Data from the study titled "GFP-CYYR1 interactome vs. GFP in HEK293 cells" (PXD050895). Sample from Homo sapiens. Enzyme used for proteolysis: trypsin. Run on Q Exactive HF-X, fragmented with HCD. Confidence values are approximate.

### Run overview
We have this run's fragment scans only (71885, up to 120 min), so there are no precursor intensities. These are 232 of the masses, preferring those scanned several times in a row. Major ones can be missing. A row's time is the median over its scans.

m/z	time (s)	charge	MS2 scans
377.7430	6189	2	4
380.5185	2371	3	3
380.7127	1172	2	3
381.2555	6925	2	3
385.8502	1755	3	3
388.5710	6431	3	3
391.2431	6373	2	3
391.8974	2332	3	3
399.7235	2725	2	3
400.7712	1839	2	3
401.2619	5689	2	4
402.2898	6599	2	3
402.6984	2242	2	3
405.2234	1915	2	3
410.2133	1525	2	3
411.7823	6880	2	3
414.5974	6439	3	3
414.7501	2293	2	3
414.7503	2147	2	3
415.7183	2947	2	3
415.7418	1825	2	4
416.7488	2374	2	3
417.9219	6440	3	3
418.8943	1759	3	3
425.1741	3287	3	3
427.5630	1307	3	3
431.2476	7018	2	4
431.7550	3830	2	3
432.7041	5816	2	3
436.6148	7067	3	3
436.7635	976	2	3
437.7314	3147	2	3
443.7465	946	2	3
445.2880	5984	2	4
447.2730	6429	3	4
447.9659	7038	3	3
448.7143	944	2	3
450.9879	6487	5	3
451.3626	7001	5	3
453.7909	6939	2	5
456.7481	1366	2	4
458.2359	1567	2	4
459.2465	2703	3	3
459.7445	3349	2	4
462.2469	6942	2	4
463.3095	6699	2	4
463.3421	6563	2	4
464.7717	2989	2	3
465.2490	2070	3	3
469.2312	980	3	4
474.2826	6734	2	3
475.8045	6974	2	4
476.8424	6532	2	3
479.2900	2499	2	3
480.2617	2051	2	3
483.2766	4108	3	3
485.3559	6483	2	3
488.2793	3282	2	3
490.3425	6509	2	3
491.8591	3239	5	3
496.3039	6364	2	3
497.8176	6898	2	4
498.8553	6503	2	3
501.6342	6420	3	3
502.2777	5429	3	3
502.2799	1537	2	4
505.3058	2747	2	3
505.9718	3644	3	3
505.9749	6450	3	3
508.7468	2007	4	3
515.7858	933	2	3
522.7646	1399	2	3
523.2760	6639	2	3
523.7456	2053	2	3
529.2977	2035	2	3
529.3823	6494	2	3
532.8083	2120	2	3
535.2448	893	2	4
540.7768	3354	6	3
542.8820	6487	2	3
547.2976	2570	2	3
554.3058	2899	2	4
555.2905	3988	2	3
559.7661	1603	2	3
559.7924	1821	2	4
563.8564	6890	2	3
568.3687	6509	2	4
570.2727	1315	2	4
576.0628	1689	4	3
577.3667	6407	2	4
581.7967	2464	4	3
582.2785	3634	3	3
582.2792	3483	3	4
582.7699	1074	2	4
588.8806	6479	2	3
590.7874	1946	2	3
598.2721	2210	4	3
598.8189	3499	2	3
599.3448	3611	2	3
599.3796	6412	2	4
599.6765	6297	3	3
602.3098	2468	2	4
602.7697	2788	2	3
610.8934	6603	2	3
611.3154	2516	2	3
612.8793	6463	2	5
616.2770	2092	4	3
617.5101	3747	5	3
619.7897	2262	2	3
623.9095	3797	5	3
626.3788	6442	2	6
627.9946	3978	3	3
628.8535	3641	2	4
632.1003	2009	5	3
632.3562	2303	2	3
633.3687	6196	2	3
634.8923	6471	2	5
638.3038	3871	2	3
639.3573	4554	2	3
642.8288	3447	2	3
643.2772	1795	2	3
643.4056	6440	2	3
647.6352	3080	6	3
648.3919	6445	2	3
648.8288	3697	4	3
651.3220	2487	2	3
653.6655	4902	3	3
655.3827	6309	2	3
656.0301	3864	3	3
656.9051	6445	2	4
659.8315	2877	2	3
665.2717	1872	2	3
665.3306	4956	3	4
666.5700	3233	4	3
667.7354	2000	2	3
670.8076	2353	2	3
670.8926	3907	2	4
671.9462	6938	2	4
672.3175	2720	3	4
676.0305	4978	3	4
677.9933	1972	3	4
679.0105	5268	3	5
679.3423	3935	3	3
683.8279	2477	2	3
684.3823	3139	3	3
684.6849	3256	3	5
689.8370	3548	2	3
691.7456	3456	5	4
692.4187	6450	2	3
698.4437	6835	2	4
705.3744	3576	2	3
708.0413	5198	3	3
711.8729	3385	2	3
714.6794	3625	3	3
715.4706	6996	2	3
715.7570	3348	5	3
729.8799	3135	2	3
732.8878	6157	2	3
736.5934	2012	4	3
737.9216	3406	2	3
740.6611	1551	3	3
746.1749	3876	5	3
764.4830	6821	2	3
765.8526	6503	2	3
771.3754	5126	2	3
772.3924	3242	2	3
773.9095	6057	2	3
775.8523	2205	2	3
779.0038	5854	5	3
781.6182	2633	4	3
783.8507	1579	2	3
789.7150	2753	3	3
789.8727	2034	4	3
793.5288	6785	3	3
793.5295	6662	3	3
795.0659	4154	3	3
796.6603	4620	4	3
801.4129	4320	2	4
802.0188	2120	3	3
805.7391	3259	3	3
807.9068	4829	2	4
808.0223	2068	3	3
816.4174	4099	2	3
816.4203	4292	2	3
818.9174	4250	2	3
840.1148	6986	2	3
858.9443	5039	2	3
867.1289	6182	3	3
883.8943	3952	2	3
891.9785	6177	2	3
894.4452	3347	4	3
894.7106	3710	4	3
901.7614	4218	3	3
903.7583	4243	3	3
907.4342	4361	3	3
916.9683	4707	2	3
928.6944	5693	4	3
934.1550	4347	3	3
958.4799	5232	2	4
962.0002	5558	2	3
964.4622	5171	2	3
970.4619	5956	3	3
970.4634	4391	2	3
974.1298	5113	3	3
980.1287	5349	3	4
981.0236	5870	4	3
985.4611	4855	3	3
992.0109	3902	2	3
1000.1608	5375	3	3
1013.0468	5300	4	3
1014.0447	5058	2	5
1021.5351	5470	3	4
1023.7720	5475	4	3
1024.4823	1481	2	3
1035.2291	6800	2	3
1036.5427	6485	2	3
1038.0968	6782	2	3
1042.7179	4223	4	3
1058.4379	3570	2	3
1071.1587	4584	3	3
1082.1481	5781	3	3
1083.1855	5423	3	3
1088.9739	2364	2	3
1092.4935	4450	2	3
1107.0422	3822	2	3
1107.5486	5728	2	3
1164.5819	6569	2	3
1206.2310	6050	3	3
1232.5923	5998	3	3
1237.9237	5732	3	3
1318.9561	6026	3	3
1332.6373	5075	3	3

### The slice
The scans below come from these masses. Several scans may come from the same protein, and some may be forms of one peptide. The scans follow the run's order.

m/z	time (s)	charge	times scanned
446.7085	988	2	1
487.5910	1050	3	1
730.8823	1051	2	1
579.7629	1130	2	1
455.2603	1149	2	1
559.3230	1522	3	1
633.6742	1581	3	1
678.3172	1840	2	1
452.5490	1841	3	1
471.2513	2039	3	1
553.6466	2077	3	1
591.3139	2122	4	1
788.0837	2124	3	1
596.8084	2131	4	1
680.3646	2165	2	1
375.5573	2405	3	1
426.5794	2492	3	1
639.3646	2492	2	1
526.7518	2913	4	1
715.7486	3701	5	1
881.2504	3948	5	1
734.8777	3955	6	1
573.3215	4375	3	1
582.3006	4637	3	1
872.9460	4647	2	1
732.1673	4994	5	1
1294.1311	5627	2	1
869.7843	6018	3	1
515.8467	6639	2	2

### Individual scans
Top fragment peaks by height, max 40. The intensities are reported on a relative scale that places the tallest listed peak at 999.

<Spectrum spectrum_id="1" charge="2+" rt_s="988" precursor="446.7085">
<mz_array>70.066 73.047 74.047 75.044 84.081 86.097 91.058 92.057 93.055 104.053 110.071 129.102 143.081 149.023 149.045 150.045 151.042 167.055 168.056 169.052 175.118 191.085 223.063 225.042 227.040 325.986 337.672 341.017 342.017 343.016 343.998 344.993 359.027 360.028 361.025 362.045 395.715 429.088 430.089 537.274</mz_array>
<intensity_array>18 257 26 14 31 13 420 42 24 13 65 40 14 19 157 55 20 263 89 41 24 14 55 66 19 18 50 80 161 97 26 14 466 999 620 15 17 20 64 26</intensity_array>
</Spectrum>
Possible identities:
  SMHAYQR: 0.90
Identified fragments: 175.12 is y1, 537.27 is y4, 337.67 is y5^2, 191.09 is a2, 104.05 is Imm-M, 110.07 is Imm-H

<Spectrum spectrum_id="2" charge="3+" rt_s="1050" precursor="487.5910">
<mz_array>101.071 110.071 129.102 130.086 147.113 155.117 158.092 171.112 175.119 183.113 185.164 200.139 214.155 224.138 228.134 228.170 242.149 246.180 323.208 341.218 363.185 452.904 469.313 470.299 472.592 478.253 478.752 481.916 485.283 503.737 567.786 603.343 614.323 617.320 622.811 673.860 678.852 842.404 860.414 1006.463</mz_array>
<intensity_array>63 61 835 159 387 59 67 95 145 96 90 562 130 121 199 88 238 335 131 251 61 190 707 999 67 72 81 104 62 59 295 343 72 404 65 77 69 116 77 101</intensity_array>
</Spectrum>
Possible identities:
  NLVKEEQEKSEK: 0.99
Identified fragments: 147.11 is y1, 363.19 is y3, 1006.46 is y8, 503.74 is y8^2, 567.79 is y9^2, 617.32 is y10^2, 673.86 is y11^2, 228.13 is b2, 129.10 is y1-18, 130.09 is y1-17, 200.14 is a2, 481.92 is parent-17^3, 470.30 is int LVKE, 101.07 is Imm-Q

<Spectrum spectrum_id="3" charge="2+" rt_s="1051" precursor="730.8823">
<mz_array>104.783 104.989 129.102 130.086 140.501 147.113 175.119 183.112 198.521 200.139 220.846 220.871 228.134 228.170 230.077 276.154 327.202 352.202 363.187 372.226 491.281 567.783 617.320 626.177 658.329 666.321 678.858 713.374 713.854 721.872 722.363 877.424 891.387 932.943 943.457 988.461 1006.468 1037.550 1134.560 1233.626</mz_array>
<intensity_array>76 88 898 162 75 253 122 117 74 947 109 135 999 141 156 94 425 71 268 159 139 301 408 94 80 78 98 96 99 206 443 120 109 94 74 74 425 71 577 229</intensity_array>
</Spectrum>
Same neutral mass as scan 2, at another charge and at about the same time. Recurring here: that scan's b2, y1, y3, y8, y9^2 and y10^2.
Possible identities:
  NLVKEEQEKSEK: 0.99
Identified fragments: 147.11 is y1, 276.15 is y2, 363.19 is y3, 491.28 is y4, 877.42 is y7, 1006.47 is y8, 1134.56 is y9, 567.78 is y9^2, 1233.63 is y10, 617.32 is y10^2, 228.13 is b2, 327.20 is b3, 713.37 is b6, 129.10 is y1-18, 130.09 is y1-17, 988.46 is y8-18, 200.14 is a2, 721.87 is parent-18^2, 722.36 is parent-17^2, 228.17 is int VK

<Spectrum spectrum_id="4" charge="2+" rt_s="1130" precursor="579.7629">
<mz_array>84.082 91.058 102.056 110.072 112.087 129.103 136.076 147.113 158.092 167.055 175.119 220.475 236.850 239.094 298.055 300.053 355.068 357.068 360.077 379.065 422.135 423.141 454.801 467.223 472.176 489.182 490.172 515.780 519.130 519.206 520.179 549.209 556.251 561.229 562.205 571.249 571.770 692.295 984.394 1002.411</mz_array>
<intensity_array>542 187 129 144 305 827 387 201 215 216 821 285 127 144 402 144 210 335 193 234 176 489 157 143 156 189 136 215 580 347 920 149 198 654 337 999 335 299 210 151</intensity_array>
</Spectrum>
Possible identities:
  RYENEYER: 0.90
Identified fragments: 175.12 is y1, 467.22 is y3, 1002.41 is y7, 692.30 is b5, 984.39 is b7, 158.09 is y1-17, 571.25 is parent-17^2, 102.06 is Imm-E, 112.09 is Imm-R-17, 136.08 is Imm-Y

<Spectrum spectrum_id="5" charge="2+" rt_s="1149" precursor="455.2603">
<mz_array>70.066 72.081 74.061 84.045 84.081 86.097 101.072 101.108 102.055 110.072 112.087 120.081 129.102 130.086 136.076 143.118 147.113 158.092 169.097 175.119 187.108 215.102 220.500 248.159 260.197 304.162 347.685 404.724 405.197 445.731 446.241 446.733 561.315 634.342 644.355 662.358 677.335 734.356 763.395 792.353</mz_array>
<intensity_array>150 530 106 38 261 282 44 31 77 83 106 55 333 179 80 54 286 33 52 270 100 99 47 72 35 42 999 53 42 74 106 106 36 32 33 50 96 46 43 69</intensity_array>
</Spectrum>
Possible identities:
  RQYLTTK: 0.95
Identified fragments: 147.11 is y1, 248.16 is y2, 561.32 is b4, 662.36 is b5, 763.40 is b6, 129.10 is y1-18, 130.09 is y1-17, 644.36 is b5-18, 74.06 is Imm-T, 84.05 is Imm-Q-17, 84.08 is Imm-K-17, 86.10 is Imm-L/I, 101.07 is Imm-Q, 101.11 is Imm-K, 112.09 is Imm-R-17, 136.08 is Imm-Y

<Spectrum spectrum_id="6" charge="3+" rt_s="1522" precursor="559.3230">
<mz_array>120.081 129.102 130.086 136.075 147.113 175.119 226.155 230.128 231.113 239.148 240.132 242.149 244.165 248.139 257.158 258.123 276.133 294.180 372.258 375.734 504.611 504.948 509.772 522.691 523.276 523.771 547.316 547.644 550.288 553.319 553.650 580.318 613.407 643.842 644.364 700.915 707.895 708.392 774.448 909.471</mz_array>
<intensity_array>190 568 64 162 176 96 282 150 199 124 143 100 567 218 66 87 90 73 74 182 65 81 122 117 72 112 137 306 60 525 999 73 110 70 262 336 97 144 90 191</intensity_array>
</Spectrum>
Possible identities:
  QFLFRPHHIQKPK: 0.99
Identified fragments: 147.11 is y1, 244.17 is y2, 372.26 is y3, 613.41 is y5, 375.73 is y6^2, 644.36 is y10^2, 700.92 is y11^2, 774.45 is y12^2, 276.13 is b2, 129.10 is y1-18, 130.09 is y1-17, 226.16 is y2-18, 242.15 is y4-17^2, 258.12 is b2-18, 909.47 is b7-17, 523.28 is b8-18^2, 523.77 is b8-17^2, 580.32 is b9-17^2, 643.84 is b10-18^2, 707.90 is b11-18^2, 708.39 is b11-17^2, 248.14 is a2, 553.32 is parent-18^3, 553.65 is parent-17^3, 257.16 is int QK, 120.08 is Imm-F

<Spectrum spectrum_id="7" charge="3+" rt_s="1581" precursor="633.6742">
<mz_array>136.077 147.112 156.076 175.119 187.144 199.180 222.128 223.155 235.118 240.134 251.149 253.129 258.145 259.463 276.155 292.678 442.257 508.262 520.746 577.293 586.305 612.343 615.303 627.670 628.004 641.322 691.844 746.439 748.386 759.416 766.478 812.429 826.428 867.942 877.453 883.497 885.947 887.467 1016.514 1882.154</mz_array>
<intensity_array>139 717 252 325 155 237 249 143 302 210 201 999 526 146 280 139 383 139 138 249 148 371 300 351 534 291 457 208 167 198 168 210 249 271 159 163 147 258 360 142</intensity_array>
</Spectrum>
Possible identities:
  LRENVFQEHQTLKEK: 0.99
Identified fragments: 147.11 is y1, 276.16 is y2, 746.44 is y6, 883.50 is y7, 442.26 is y7^2, 612.34 is b5, 759.42 is b6, 887.47 is b7, 1016.51 is b8, 577.29 is b9^2, 641.32 is b10^2, 691.84 is b11^2, 748.39 is b12^2, 812.43 is b13^2, 258.15 is y2-18, 867.94 is b14-18^2, 627.67 is parent-18^3, 628.00 is parent-17^3

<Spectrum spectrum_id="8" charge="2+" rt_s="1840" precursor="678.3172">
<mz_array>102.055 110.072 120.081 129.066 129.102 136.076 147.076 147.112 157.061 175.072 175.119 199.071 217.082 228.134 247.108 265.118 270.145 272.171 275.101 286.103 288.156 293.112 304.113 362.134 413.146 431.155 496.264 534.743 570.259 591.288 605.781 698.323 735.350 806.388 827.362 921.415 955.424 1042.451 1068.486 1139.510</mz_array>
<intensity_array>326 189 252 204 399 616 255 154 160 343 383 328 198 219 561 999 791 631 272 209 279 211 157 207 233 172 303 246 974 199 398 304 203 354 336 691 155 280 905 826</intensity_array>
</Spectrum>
Possible identities:
  SSIFDADEEKSK: 0.99
Identified fragments: 147.11 is y1, 735.35 is y6, 806.39 is y7, 921.42 is y8, 1068.49 is y9, 534.74 is y9^2, 591.29 is y10^2, 175.07 is b2, 288.16 is b3, 129.10 is y1-18, 157.06 is b2-18, 270.15 is b3-18, 147.08 is a2, 102.06 is Imm-E, 120.08 is Imm-F

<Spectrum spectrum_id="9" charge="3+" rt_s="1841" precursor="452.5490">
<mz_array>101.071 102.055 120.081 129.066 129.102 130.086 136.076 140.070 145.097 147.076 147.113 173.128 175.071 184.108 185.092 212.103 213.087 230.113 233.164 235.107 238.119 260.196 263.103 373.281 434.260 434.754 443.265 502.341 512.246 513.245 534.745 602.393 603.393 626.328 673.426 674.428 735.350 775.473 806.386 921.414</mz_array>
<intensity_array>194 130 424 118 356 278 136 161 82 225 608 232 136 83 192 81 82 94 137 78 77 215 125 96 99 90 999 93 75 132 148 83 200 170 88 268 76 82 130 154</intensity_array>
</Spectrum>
Same neutral mass as scan 8, at another charge and at about the same time. The peaks in common include that scan's b2, y1, y6, y7, y8 and y9^2.
Possible identities:
  SSIFDADEEKSK: 0.99
Identified fragments: 147.11 is y1, 735.35 is y6, 806.39 is y7, 921.41 is y8, 534.75 is y9^2, 175.07 is b2, 129.10 is y1-18, 130.09 is y1-17, 147.08 is a2, 102.06 is Imm-E, 120.08 is Imm-F

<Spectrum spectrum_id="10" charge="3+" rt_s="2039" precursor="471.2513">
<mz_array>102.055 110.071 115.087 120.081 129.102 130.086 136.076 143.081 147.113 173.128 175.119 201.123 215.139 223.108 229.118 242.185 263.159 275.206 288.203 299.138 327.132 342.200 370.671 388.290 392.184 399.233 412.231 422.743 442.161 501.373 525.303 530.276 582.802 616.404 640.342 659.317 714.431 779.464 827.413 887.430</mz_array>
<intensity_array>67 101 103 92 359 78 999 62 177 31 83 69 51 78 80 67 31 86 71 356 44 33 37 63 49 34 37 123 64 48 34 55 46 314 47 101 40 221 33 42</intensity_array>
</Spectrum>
Possible identities:
  LREMELDLHQK: 0.99
Identified fragments: 147.11 is y1, 412.23 is y3, 263.16 is y4^2, 640.34 is y5, 399.23 is b3, 530.28 is b4, 659.32 is b5, 887.43 is b7, 129.10 is y1-18, 130.09 is y1-17, 102.06 is Imm-E, 110.07 is Imm-H

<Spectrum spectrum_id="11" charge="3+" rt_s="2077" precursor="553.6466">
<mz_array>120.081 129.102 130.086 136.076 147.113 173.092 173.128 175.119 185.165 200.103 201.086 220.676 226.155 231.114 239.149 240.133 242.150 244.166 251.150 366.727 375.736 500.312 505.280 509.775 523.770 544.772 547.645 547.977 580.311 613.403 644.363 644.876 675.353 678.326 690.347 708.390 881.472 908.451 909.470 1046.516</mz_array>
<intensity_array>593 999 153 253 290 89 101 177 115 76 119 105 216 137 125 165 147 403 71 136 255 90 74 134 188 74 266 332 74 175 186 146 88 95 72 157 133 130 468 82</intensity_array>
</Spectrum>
Relative to scan 6, the neutral mass is about 17.03 Da lighter. Shared peaks include that scan's y1, y2, y5, y6^2 and y10^2.
Possible identities:
  (-17.03)-QFLFRPHHIQKPK: 0.99
Identified fragments: 147.11 is y1, 244.17 is y2, 500.31 is y4, 613.40 is y5, 375.74 is y6^2, 644.36 is y10^2, 675.35 is b5, 909.47 is b7, 1046.52 is b8, 523.77 is b8^2, 580.31 is b9^2, 708.39 is b11^2, 129.10 is y1-18, 130.09 is y1-17, 226.16 is y2-18, 242.15 is y4-17^2, 231.11 is a2, 881.47 is a7, 547.65 is parent-18^3, 547.98 is parent-17^3, 251.15 is int HI, 120.08 is Imm-F

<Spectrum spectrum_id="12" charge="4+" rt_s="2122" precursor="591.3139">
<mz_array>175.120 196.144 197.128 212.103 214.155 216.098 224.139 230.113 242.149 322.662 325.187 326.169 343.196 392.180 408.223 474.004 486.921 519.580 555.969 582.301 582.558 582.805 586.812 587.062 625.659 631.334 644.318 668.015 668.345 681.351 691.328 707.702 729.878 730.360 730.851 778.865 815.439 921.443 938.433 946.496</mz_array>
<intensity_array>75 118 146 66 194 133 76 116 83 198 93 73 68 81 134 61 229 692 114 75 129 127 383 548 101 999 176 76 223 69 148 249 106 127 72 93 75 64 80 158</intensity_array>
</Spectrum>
Possible identities:
  QLTQPETHFGREPAAAISRPR: 0.90
Identified fragments: 175.12 is y1, 555.97 is y15^3, 946.50 is y17^2, 631.33 is y17^3, 707.70 is y19^3, 242.15 is b2, 343.20 is b3, 224.14 is b2-18, 325.19 is b3-18, 326.17 is b3-17, 214.16 is a2, 586.81 is parent-18^4, 587.06 is parent-17^4, 212.10 is int TQ-18, 230.11 is int TQ

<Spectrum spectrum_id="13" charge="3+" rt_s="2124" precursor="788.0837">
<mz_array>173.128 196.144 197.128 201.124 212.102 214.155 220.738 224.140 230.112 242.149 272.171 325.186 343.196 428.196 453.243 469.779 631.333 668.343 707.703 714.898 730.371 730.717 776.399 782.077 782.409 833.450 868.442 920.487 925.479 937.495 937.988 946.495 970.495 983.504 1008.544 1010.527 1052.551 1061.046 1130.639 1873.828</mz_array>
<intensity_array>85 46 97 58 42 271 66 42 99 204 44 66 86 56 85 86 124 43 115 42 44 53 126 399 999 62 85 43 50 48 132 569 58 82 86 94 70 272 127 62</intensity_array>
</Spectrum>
The same neutral mass as scan 12, at another charge and at about the same time. The peaks in common include that scan's b2, b3, y17^2 and y19^3.
Possible identities:
  QLTQPETHFGREPAAAISRPR: 0.90
Identified fragments: 272.17 is y2, 469.78 is y9^2, 833.45 is y15^2, 946.50 is y17^2, 1010.53 is y18^2, 1061.05 is y19^2, 707.70 is y19^3, 242.15 is b2, 343.20 is b3, 937.50 is y17-18^2, 937.99 is y17-17^2, 224.14 is b2-18, 325.19 is b3-18, 453.24 is b4-18, 214.16 is a2, 782.08 is parent-18^3, 782.41 is parent-17^3, 173.13 is int IS-28, 201.12 is int IS, 212.10 is int TQ-18, 230.11 is int TQ

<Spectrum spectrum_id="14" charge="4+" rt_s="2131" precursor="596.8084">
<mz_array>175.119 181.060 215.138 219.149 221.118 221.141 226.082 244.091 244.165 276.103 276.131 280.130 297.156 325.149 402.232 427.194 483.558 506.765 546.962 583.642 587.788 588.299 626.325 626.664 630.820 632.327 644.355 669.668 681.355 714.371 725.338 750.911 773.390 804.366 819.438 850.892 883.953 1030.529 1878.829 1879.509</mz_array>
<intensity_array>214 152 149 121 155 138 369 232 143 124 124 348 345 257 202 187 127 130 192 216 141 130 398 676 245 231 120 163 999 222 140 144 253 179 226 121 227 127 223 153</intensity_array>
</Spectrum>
Possible identities:
  ENVFQEHQTLKEKELETGPK: 0.99
Identified fragments: 244.17 is y2, 402.23 is y4, 644.36 is y6, 773.39 is y7, 1030.53 is y9, 750.91 is y13^2, 819.44 is y14^2, 883.95 is y15^2, 632.33 is y16^3, 681.36 is y17^3, 714.37 is y18^3, 244.09 is b2, 506.77 is y9-18^2, 226.08 is b2-18, 325.15 is b3-18, 215.14 is int TL, 276.13 is int FQ

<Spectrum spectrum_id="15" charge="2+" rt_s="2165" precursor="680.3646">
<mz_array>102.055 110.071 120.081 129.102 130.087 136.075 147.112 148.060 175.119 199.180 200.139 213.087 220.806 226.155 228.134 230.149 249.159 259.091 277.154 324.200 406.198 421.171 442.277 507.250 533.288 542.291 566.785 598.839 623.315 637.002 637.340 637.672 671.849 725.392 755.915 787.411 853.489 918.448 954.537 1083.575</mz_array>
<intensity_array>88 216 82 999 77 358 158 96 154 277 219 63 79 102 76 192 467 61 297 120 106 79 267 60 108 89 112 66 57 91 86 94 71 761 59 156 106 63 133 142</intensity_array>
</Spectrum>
Possible identities:
  YLETKPADLGPR: 0.99
Identified fragments: 175.12 is y1, 442.28 is y4, 725.39 is y7, 853.49 is y8, 954.54 is y9, 1083.58 is y10, 542.29 is y10^2, 598.84 is y11^2, 277.15 is b2, 406.20 is b3, 507.25 is b4, 918.45 is b8, 533.29 is y10-18^2, 249.16 is a2, 671.85 is parent-17^2, 226.16 is int KP, 230.15 is int TK, 102.06 is Imm-E, 136.08 is Imm-Y

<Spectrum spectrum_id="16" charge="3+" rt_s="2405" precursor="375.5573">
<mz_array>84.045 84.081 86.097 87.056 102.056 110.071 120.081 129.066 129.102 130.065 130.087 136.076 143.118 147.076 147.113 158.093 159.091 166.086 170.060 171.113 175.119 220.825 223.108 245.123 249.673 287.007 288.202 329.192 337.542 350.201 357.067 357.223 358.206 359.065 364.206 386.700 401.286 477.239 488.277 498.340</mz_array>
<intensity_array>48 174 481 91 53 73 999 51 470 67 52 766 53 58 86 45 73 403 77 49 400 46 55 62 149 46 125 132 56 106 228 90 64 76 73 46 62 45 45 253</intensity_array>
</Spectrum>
Possible identities:
  NPTWKPLIR: 0.99
Identified fragments: 175.12 is y1, 288.20 is y2, 401.29 is y3, 498.34 is y4, 249.67 is y4^2, 337.54 is y8^3, 158.09 is y1-17, 87.06 is a1, 84.08 is Imm-K-17, 86.10 is Imm-L/I, 159.09 is Imm-W

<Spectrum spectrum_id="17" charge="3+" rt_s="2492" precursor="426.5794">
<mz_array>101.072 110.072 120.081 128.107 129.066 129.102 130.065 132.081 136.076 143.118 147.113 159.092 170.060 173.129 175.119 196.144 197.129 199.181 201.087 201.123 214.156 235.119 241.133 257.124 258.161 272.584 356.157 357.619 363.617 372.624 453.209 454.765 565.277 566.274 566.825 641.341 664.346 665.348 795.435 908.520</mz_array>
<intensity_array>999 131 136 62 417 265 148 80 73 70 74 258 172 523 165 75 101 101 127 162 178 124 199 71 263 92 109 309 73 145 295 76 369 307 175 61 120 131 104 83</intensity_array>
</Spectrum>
Possible identities:
  GAQILTKLPHEA: 0.99
Identified fragments: 356.16 is y3, 453.21 is y4, 795.44 is y7, 908.52 is y8, 454.77 is y8^2, 129.07 is b2, 257.12 is b3, 201.09 is y2-18, 566.83 is y10-17^2, 101.07 is a2, 110.07 is Imm-H

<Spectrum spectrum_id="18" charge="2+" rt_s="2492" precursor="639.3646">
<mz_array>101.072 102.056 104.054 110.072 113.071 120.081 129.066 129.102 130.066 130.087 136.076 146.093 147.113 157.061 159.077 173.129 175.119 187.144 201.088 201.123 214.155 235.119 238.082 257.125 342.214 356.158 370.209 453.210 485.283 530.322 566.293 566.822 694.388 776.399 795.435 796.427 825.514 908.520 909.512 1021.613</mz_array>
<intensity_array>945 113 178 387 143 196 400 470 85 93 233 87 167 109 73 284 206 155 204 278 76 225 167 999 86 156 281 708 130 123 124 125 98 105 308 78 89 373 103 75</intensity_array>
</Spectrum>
Same neutral mass as scan 17, at another charge and at about the same time. The peaks in common include scan 17's b2, b3, y3, y4, y7 and y8.
Possible identities:
  GAQILTKLPHEA: 0.99
Identified fragments: 356.16 is y3, 453.21 is y4, 566.29 is y5, 694.39 is y6, 795.44 is y7, 908.52 is y8, 1021.61 is y9, 129.07 is b2, 257.13 is b3, 370.21 is b4, 825.51 is b8, 530.32 is b10^2, 201.09 is y2-18, 566.82 is y10-17^2, 101.07 is a2, 342.21 is a4, 235.12 is int PH, 102.06 is Imm-E, 110.07 is Imm-H

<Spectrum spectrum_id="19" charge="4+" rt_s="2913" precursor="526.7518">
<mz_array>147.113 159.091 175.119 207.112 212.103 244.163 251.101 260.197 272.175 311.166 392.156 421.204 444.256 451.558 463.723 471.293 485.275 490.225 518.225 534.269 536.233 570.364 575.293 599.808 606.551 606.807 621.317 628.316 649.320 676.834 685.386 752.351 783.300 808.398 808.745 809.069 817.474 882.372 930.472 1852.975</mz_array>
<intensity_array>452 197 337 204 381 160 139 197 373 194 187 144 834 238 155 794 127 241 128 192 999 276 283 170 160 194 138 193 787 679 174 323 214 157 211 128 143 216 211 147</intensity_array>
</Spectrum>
Possible identities:
  KYEDICPSTHNMDVPNIK: 0.99
Identified fragments: 147.11 is y1, 260.20 is y2, 471.29 is y4, 570.36 is y5, 685.39 is y6, 930.47 is y8, 534.27 is y9^2, 676.83 is y12^2, 451.56 is y12^3, 421.20 is b3, 536.23 is b4, 649.32 is b5, 518.23 is b4-18, 212.10 is int PN

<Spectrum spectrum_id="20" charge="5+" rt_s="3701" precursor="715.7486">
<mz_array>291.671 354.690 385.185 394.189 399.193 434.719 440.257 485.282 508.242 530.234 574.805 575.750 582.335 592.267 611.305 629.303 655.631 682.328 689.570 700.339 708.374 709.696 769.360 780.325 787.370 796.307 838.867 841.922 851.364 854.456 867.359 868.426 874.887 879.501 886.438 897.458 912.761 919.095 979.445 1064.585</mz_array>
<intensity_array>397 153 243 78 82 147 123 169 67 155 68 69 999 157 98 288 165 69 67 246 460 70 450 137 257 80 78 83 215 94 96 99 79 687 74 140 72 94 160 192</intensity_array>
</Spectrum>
Possible identities:
  GHTEVIVPHLTESYNSHRDPPEEEIPFCTLK: 0.60
Identified fragments: 708.37 is y6, 354.69 is y6^2
Probably co-isolated: HTFSGVASVESSSGEAFHVGKTPIVGQPSIPGGPVR (5+), giving 485.28 is y5, 530.23 is b5, 582.34 is y6, 629.30 is b6, 700.34 is b7, 787.37 is b8, 879.50 is y9, 886.44 is b9, 1064.59 is y11

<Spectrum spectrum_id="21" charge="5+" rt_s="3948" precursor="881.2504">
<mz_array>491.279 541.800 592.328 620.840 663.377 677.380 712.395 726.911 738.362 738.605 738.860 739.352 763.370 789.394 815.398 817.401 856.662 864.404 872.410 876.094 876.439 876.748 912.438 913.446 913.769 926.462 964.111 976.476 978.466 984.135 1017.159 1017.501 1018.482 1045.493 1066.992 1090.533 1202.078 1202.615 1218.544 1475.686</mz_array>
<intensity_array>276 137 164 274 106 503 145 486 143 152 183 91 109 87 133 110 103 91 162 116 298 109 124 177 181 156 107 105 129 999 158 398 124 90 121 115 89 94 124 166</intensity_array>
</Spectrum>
Possible identities:
  HIKKPDYVTTGIVPDWGDSIEVKNEDQIQGLHQACQLAR: 0.90
Identified fragments: 789.39 is y7, 926.46 is y8, 912.44 is y16^2, 976.48 is y17^2, 1090.53 is y19^2, 913.45 is y24^3, 1475.69 is y26^2, 984.14 is y26^3, 1017.16 is y27^3, 491.28 is b8^2, 541.80 is b9^2, 592.33 is b10^2, 620.84 is b11^2, 677.38 is b12^2, 726.91 is b13^2, 1017.50 is y18-17^2

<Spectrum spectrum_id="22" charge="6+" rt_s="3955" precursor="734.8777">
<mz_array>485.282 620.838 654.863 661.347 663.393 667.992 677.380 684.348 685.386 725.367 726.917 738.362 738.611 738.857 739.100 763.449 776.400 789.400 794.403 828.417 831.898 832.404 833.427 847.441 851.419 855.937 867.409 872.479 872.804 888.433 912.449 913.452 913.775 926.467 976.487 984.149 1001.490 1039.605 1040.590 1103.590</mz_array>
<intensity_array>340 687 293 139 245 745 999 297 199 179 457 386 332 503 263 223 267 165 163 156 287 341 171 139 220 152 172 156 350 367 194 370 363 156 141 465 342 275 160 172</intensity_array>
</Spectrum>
Possible identities:
  HIKKPDYVTTGIVPDWGDSIEVKNEDQIQGLHQACQLAR via the M+2 peak: 0.90
Identified fragments: 661.35 is y6, 789.40 is y7, 926.47 is y8, 912.45 is y16^2, 976.49 is y17^2, 684.35 is y18^3, 832.40 is y22^3, 851.42 is y23^3, 913.45 is y24^3, 984.15 is y26^3, 620.84 is b11^2, 677.38 is b12^2, 726.92 is b13^2

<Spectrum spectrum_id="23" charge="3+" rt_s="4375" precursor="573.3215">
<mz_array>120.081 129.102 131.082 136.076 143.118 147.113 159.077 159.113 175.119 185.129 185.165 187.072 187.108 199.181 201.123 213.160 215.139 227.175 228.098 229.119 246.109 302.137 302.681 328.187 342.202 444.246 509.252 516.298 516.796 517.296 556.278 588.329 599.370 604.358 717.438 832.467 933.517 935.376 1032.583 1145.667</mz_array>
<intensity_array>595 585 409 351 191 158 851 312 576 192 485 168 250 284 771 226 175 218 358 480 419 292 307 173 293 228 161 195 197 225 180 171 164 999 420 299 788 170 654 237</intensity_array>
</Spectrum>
Possible identities:
  TGSVDIIVTDLPFGKR: 0.99
Identified fragments: 175.12 is y1, 604.36 is y5, 302.68 is y5^2, 717.44 is y6, 832.47 is y7, 933.52 is y8, 1032.58 is y9, 516.80 is y9^2, 1145.67 is y10, 159.08 is b2, 246.11 is b3, 228.10 is b3-18, 131.08 is a2, 159.11 is int SV-28, 185.17 is int IV-28, 187.11 is int SV, 199.18 is int II-28, 201.12 is int VT, 213.16 is int IV, 227.18 is int II, 229.12 is int DI, 302.14 is int SVD, 328.19 is int VDI, 342.20 is int DII, 120.08 is Imm-F, 517.30 is y9^2 isotope

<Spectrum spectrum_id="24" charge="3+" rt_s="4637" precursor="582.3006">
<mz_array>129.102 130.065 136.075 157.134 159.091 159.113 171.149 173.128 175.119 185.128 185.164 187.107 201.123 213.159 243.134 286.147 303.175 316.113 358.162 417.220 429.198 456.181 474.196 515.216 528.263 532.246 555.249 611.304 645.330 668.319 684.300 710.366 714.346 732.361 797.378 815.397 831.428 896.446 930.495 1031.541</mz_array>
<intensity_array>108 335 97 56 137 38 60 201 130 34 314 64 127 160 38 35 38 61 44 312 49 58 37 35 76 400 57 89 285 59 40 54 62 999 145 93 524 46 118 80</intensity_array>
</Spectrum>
Possible identities:
  VLEDAWTVVSLDNQR: 0.99
Identified fragments: 175.12 is y1, 303.18 is y2, 417.22 is y3, 532.25 is y4, 645.33 is y5, 732.36 is y6, 831.43 is y7, 930.50 is y8, 1031.54 is y9, 213.16 is b2, 528.26 is b5, 714.35 is b6, 815.40 is b7, 286.15 is y2-17, 515.22 is y4-17, 797.38 is b7-18, 896.45 is b8-18, 185.16 is a2, 159.11 is int VS-28, 173.13 is int TV-28, 187.11 is int VS, 201.12 is int TV, 243.13 is int LE, 316.11 is int EDA, 358.16 is int LED, 429.20 is int LEDA, 474.20 is int DAWT, 159.09 is Imm-W

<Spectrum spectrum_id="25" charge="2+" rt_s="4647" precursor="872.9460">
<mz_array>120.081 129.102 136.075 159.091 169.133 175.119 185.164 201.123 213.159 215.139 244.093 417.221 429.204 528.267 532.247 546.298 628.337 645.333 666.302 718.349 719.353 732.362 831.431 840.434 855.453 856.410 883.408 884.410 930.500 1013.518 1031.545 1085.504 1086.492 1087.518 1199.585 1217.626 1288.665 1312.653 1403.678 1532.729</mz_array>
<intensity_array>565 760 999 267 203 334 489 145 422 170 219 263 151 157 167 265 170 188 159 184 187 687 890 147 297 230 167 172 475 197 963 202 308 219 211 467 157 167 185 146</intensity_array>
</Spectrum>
The same neutral mass as scan 24, at another charge and at about the same time. The peaks in common include that scan's y1, y3, y4, y5, y6, y7, y8 and y9.
Possible identities:
  VLEDAWTVVSLDNQR: 0.99
Identified fragments: 175.12 is y1, 417.22 is y3, 532.25 is y4, 645.33 is y5, 732.36 is y6, 831.43 is y7, 930.50 is y8, 1031.55 is y9, 1217.63 is y10, 1288.67 is y11, 1403.68 is y12, 1532.73 is y13, 213.16 is b2, 528.27 is b5, 185.16 is a2, 201.12 is int TV, 159.09 is Imm-W

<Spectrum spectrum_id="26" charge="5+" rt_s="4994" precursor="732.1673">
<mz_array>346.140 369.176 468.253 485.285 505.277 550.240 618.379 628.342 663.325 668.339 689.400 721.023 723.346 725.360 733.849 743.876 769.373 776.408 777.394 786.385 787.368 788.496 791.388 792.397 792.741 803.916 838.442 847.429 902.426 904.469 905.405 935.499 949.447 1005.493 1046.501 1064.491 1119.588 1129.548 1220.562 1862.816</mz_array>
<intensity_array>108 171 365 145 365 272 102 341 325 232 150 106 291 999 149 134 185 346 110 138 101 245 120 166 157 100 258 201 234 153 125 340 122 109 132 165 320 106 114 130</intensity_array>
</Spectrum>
Possible identities:
  VDMTTEEIDALVHREIISHNAYPSPLGYGGFPK: 0.90
Identified fragments: 505.28 is y5, 668.34 is y6, 725.36 is y7, 838.44 is y8, 935.50 is y9, 468.25 is y9^2, 1119.59 is y11, 346.14 is b3, 792.40 is b21^3, 1005.49 is y10-17

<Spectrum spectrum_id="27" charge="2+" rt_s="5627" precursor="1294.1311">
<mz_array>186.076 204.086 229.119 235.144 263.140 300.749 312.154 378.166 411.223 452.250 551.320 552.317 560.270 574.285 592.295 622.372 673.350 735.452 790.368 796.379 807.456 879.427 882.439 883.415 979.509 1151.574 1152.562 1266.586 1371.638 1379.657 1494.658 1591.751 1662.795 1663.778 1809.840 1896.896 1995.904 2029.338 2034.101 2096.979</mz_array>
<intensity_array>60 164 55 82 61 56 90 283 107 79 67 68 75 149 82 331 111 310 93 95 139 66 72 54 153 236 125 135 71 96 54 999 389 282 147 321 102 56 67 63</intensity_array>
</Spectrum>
Possible identities:
  YVDLTVSFAPDIDGDEDLPGPPVR: 0.99
Identified fragments: 622.37 is y6, 735.45 is y7, 979.51 is y9, 1151.57 is y11, 1266.59 is y12, 1379.66 is y13, 1591.75 is y15, 796.38 is y15^2, 1662.80 is y16, 1809.84 is y17, 1896.90 is y18, 2096.98 is y20, 263.14 is b2, 378.17 is b3, 592.30 is b5, 574.29 is b5-18, 673.35 is b6-18, 235.14 is a2, 229.12 is int DL

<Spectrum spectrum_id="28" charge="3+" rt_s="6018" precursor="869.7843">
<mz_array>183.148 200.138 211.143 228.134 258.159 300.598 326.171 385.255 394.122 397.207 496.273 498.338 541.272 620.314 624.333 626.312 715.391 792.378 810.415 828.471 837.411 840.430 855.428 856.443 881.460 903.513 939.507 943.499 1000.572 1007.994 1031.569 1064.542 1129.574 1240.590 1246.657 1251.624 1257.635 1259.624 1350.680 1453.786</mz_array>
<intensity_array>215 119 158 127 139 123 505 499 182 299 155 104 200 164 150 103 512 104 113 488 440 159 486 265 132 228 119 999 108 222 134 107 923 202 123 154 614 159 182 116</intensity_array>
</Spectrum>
Possible identities:
  EGKPSWGLPIDAVQWDICNLPLR: 0.90
Identified fragments: 385.26 is y3, 498.34 is y4, 715.39 is y6, 828.47 is y7, 943.50 is y8, 1129.57 is y9, 1257.64 is y10, 855.43 is b8, 1251.62 is b12, 626.31 is b12^2, 1350.68 is b13, 1240.59 is y10-17, 620.31 is y10-18^2, 837.41 is b8-18, 183.15 is int LP-28, 200.14 is int VQ-28, 211.14 is int LP, 228.13 is int VQ, 326.17 is int PID, 397.21 is int PIDA, 496.27 is int PIDAV, 541.27 is int PSWGL, 624.33 is int PIDAVQ

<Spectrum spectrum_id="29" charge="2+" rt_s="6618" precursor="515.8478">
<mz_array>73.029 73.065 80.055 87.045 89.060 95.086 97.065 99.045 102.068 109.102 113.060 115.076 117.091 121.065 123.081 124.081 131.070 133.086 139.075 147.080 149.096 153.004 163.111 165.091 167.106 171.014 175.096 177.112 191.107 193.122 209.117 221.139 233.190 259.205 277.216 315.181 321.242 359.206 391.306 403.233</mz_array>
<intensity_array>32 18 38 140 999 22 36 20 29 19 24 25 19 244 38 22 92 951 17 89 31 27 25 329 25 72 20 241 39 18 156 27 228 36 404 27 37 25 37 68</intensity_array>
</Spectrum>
Possible identities: none found

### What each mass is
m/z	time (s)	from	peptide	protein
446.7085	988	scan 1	SMHAYQR	TCHP
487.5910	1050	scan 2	NLVKEEQEKSEK	GGA2
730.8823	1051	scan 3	NLVKEEQEKSEK	GGA2
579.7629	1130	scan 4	RYENEYER	TCHP
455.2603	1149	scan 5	RQYLTTK	DUS3L
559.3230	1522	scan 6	QFLFRPHHIQKPK	UBA6
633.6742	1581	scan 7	LRENVFQEHQTLKEK	CTTN
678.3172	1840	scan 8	SSIFDADEEKSK	GGA2
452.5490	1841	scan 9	SSIFDADEEKSK	GGA2
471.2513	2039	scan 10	LREMELDLHQK	TCHP
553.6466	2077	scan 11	(-17.03)-QFLFRPHHIQKPK	UBA6
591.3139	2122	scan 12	QLTQPETHFGREPAAAISRPR	DBNL
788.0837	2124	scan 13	QLTQPETHFGREPAAAISRPR	DBNL
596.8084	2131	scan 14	ENVFQEHQTLKEKELETGPK	CTTN
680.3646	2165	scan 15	YLETKPADLGPR	DUS3L
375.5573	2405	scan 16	NPTWKPLIR	HEATR3
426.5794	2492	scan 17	GAQILTKLPHEA	METAP1D
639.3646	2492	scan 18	GAQILTKLPHEA	METAP1D
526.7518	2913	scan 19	KYEDICPSTHNMDVPNIK	EIF5A (or a close relative)
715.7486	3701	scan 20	GHTEVIVPHLTESYNSHRDPPEEEIPFCTLK (uncertain)	UBA6, if the peptide is right
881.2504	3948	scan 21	HIKKPDYVTTGIVPDWGDSIEVKNEDQIQGLHQACQLAR	METAP1D
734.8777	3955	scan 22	HIKKPDYVTTGIVPDWGDSIEVKNEDQIQGLHQACQLAR via the M+2 peak	METAP1D
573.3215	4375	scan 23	TGSVDIIVTDLPFGKR	THUMPD3
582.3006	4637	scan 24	VLEDAWTVVSLDNQR	METAP1D
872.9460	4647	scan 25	VLEDAWTVVSLDNQR	METAP1D
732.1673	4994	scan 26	VDMTTEEIDALVHREIISHNAYPSPLGYGGFPK	METAP1D
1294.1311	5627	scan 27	YVDLTVSFAPDIDGDEDLPGPPVR	UBA6
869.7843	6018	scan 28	EGKPSWGLPIDAVQWDICNLPLR	THUMPD3
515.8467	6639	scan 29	unassigned	-

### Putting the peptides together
- Scans 1, 4 and 10: 3 peptides of Trichoplein keratin filament-binding protein (TCHP, Q9BT92). These scans cover residues 63-69, 150-160 and 186-193 of its 498 residues.
- Scans 2, 3, 8 and 9: 2 peptides of ADP-ribosylation factor-binding protein GGA2 (GGA2, Q9UJY4). These scans cover residues 182-193 and 216-227 of its 613 residues.
- Scans 5 and 15: 2 peptides of tRNA-dihydrouridine(47) synthase [NAD(P)(+)]-like (DUS3L, Q96G46). These scans cover residues 32-38 and 150-161 of its 650 residues.
- Scans 6, 11 and 27: 2 peptides of Ubiquitin-like modifier-activating enzyme 6 (UBA6, A0AVT1). These scans cover residues 509-521 and 1021-1044 of its 1052 residues. Scan 20 may belong here too.
- Scans 7 and 14: 2 peptides of Src substrate cortactin (CTTN, Q14247). These scans cover residues 58-79 of its 550 residues.
- Scans 17, 18, 21, 22, 24, 25 and 26: 4 peptides of Methionine aminopeptidase 1D, mitochondrial (METAP1D, Q6UB28). These scans cover residues 67-105, 117-149, 296-310 and 324-335 of its 335 residues.
- Scans 23 and 28: 2 peptides of tRNA (guanine(6)-N(2))-methyltransferase THUMP3 (THUMPD3, Q9BV44). These scans cover residues 374-412 of its 507 residues.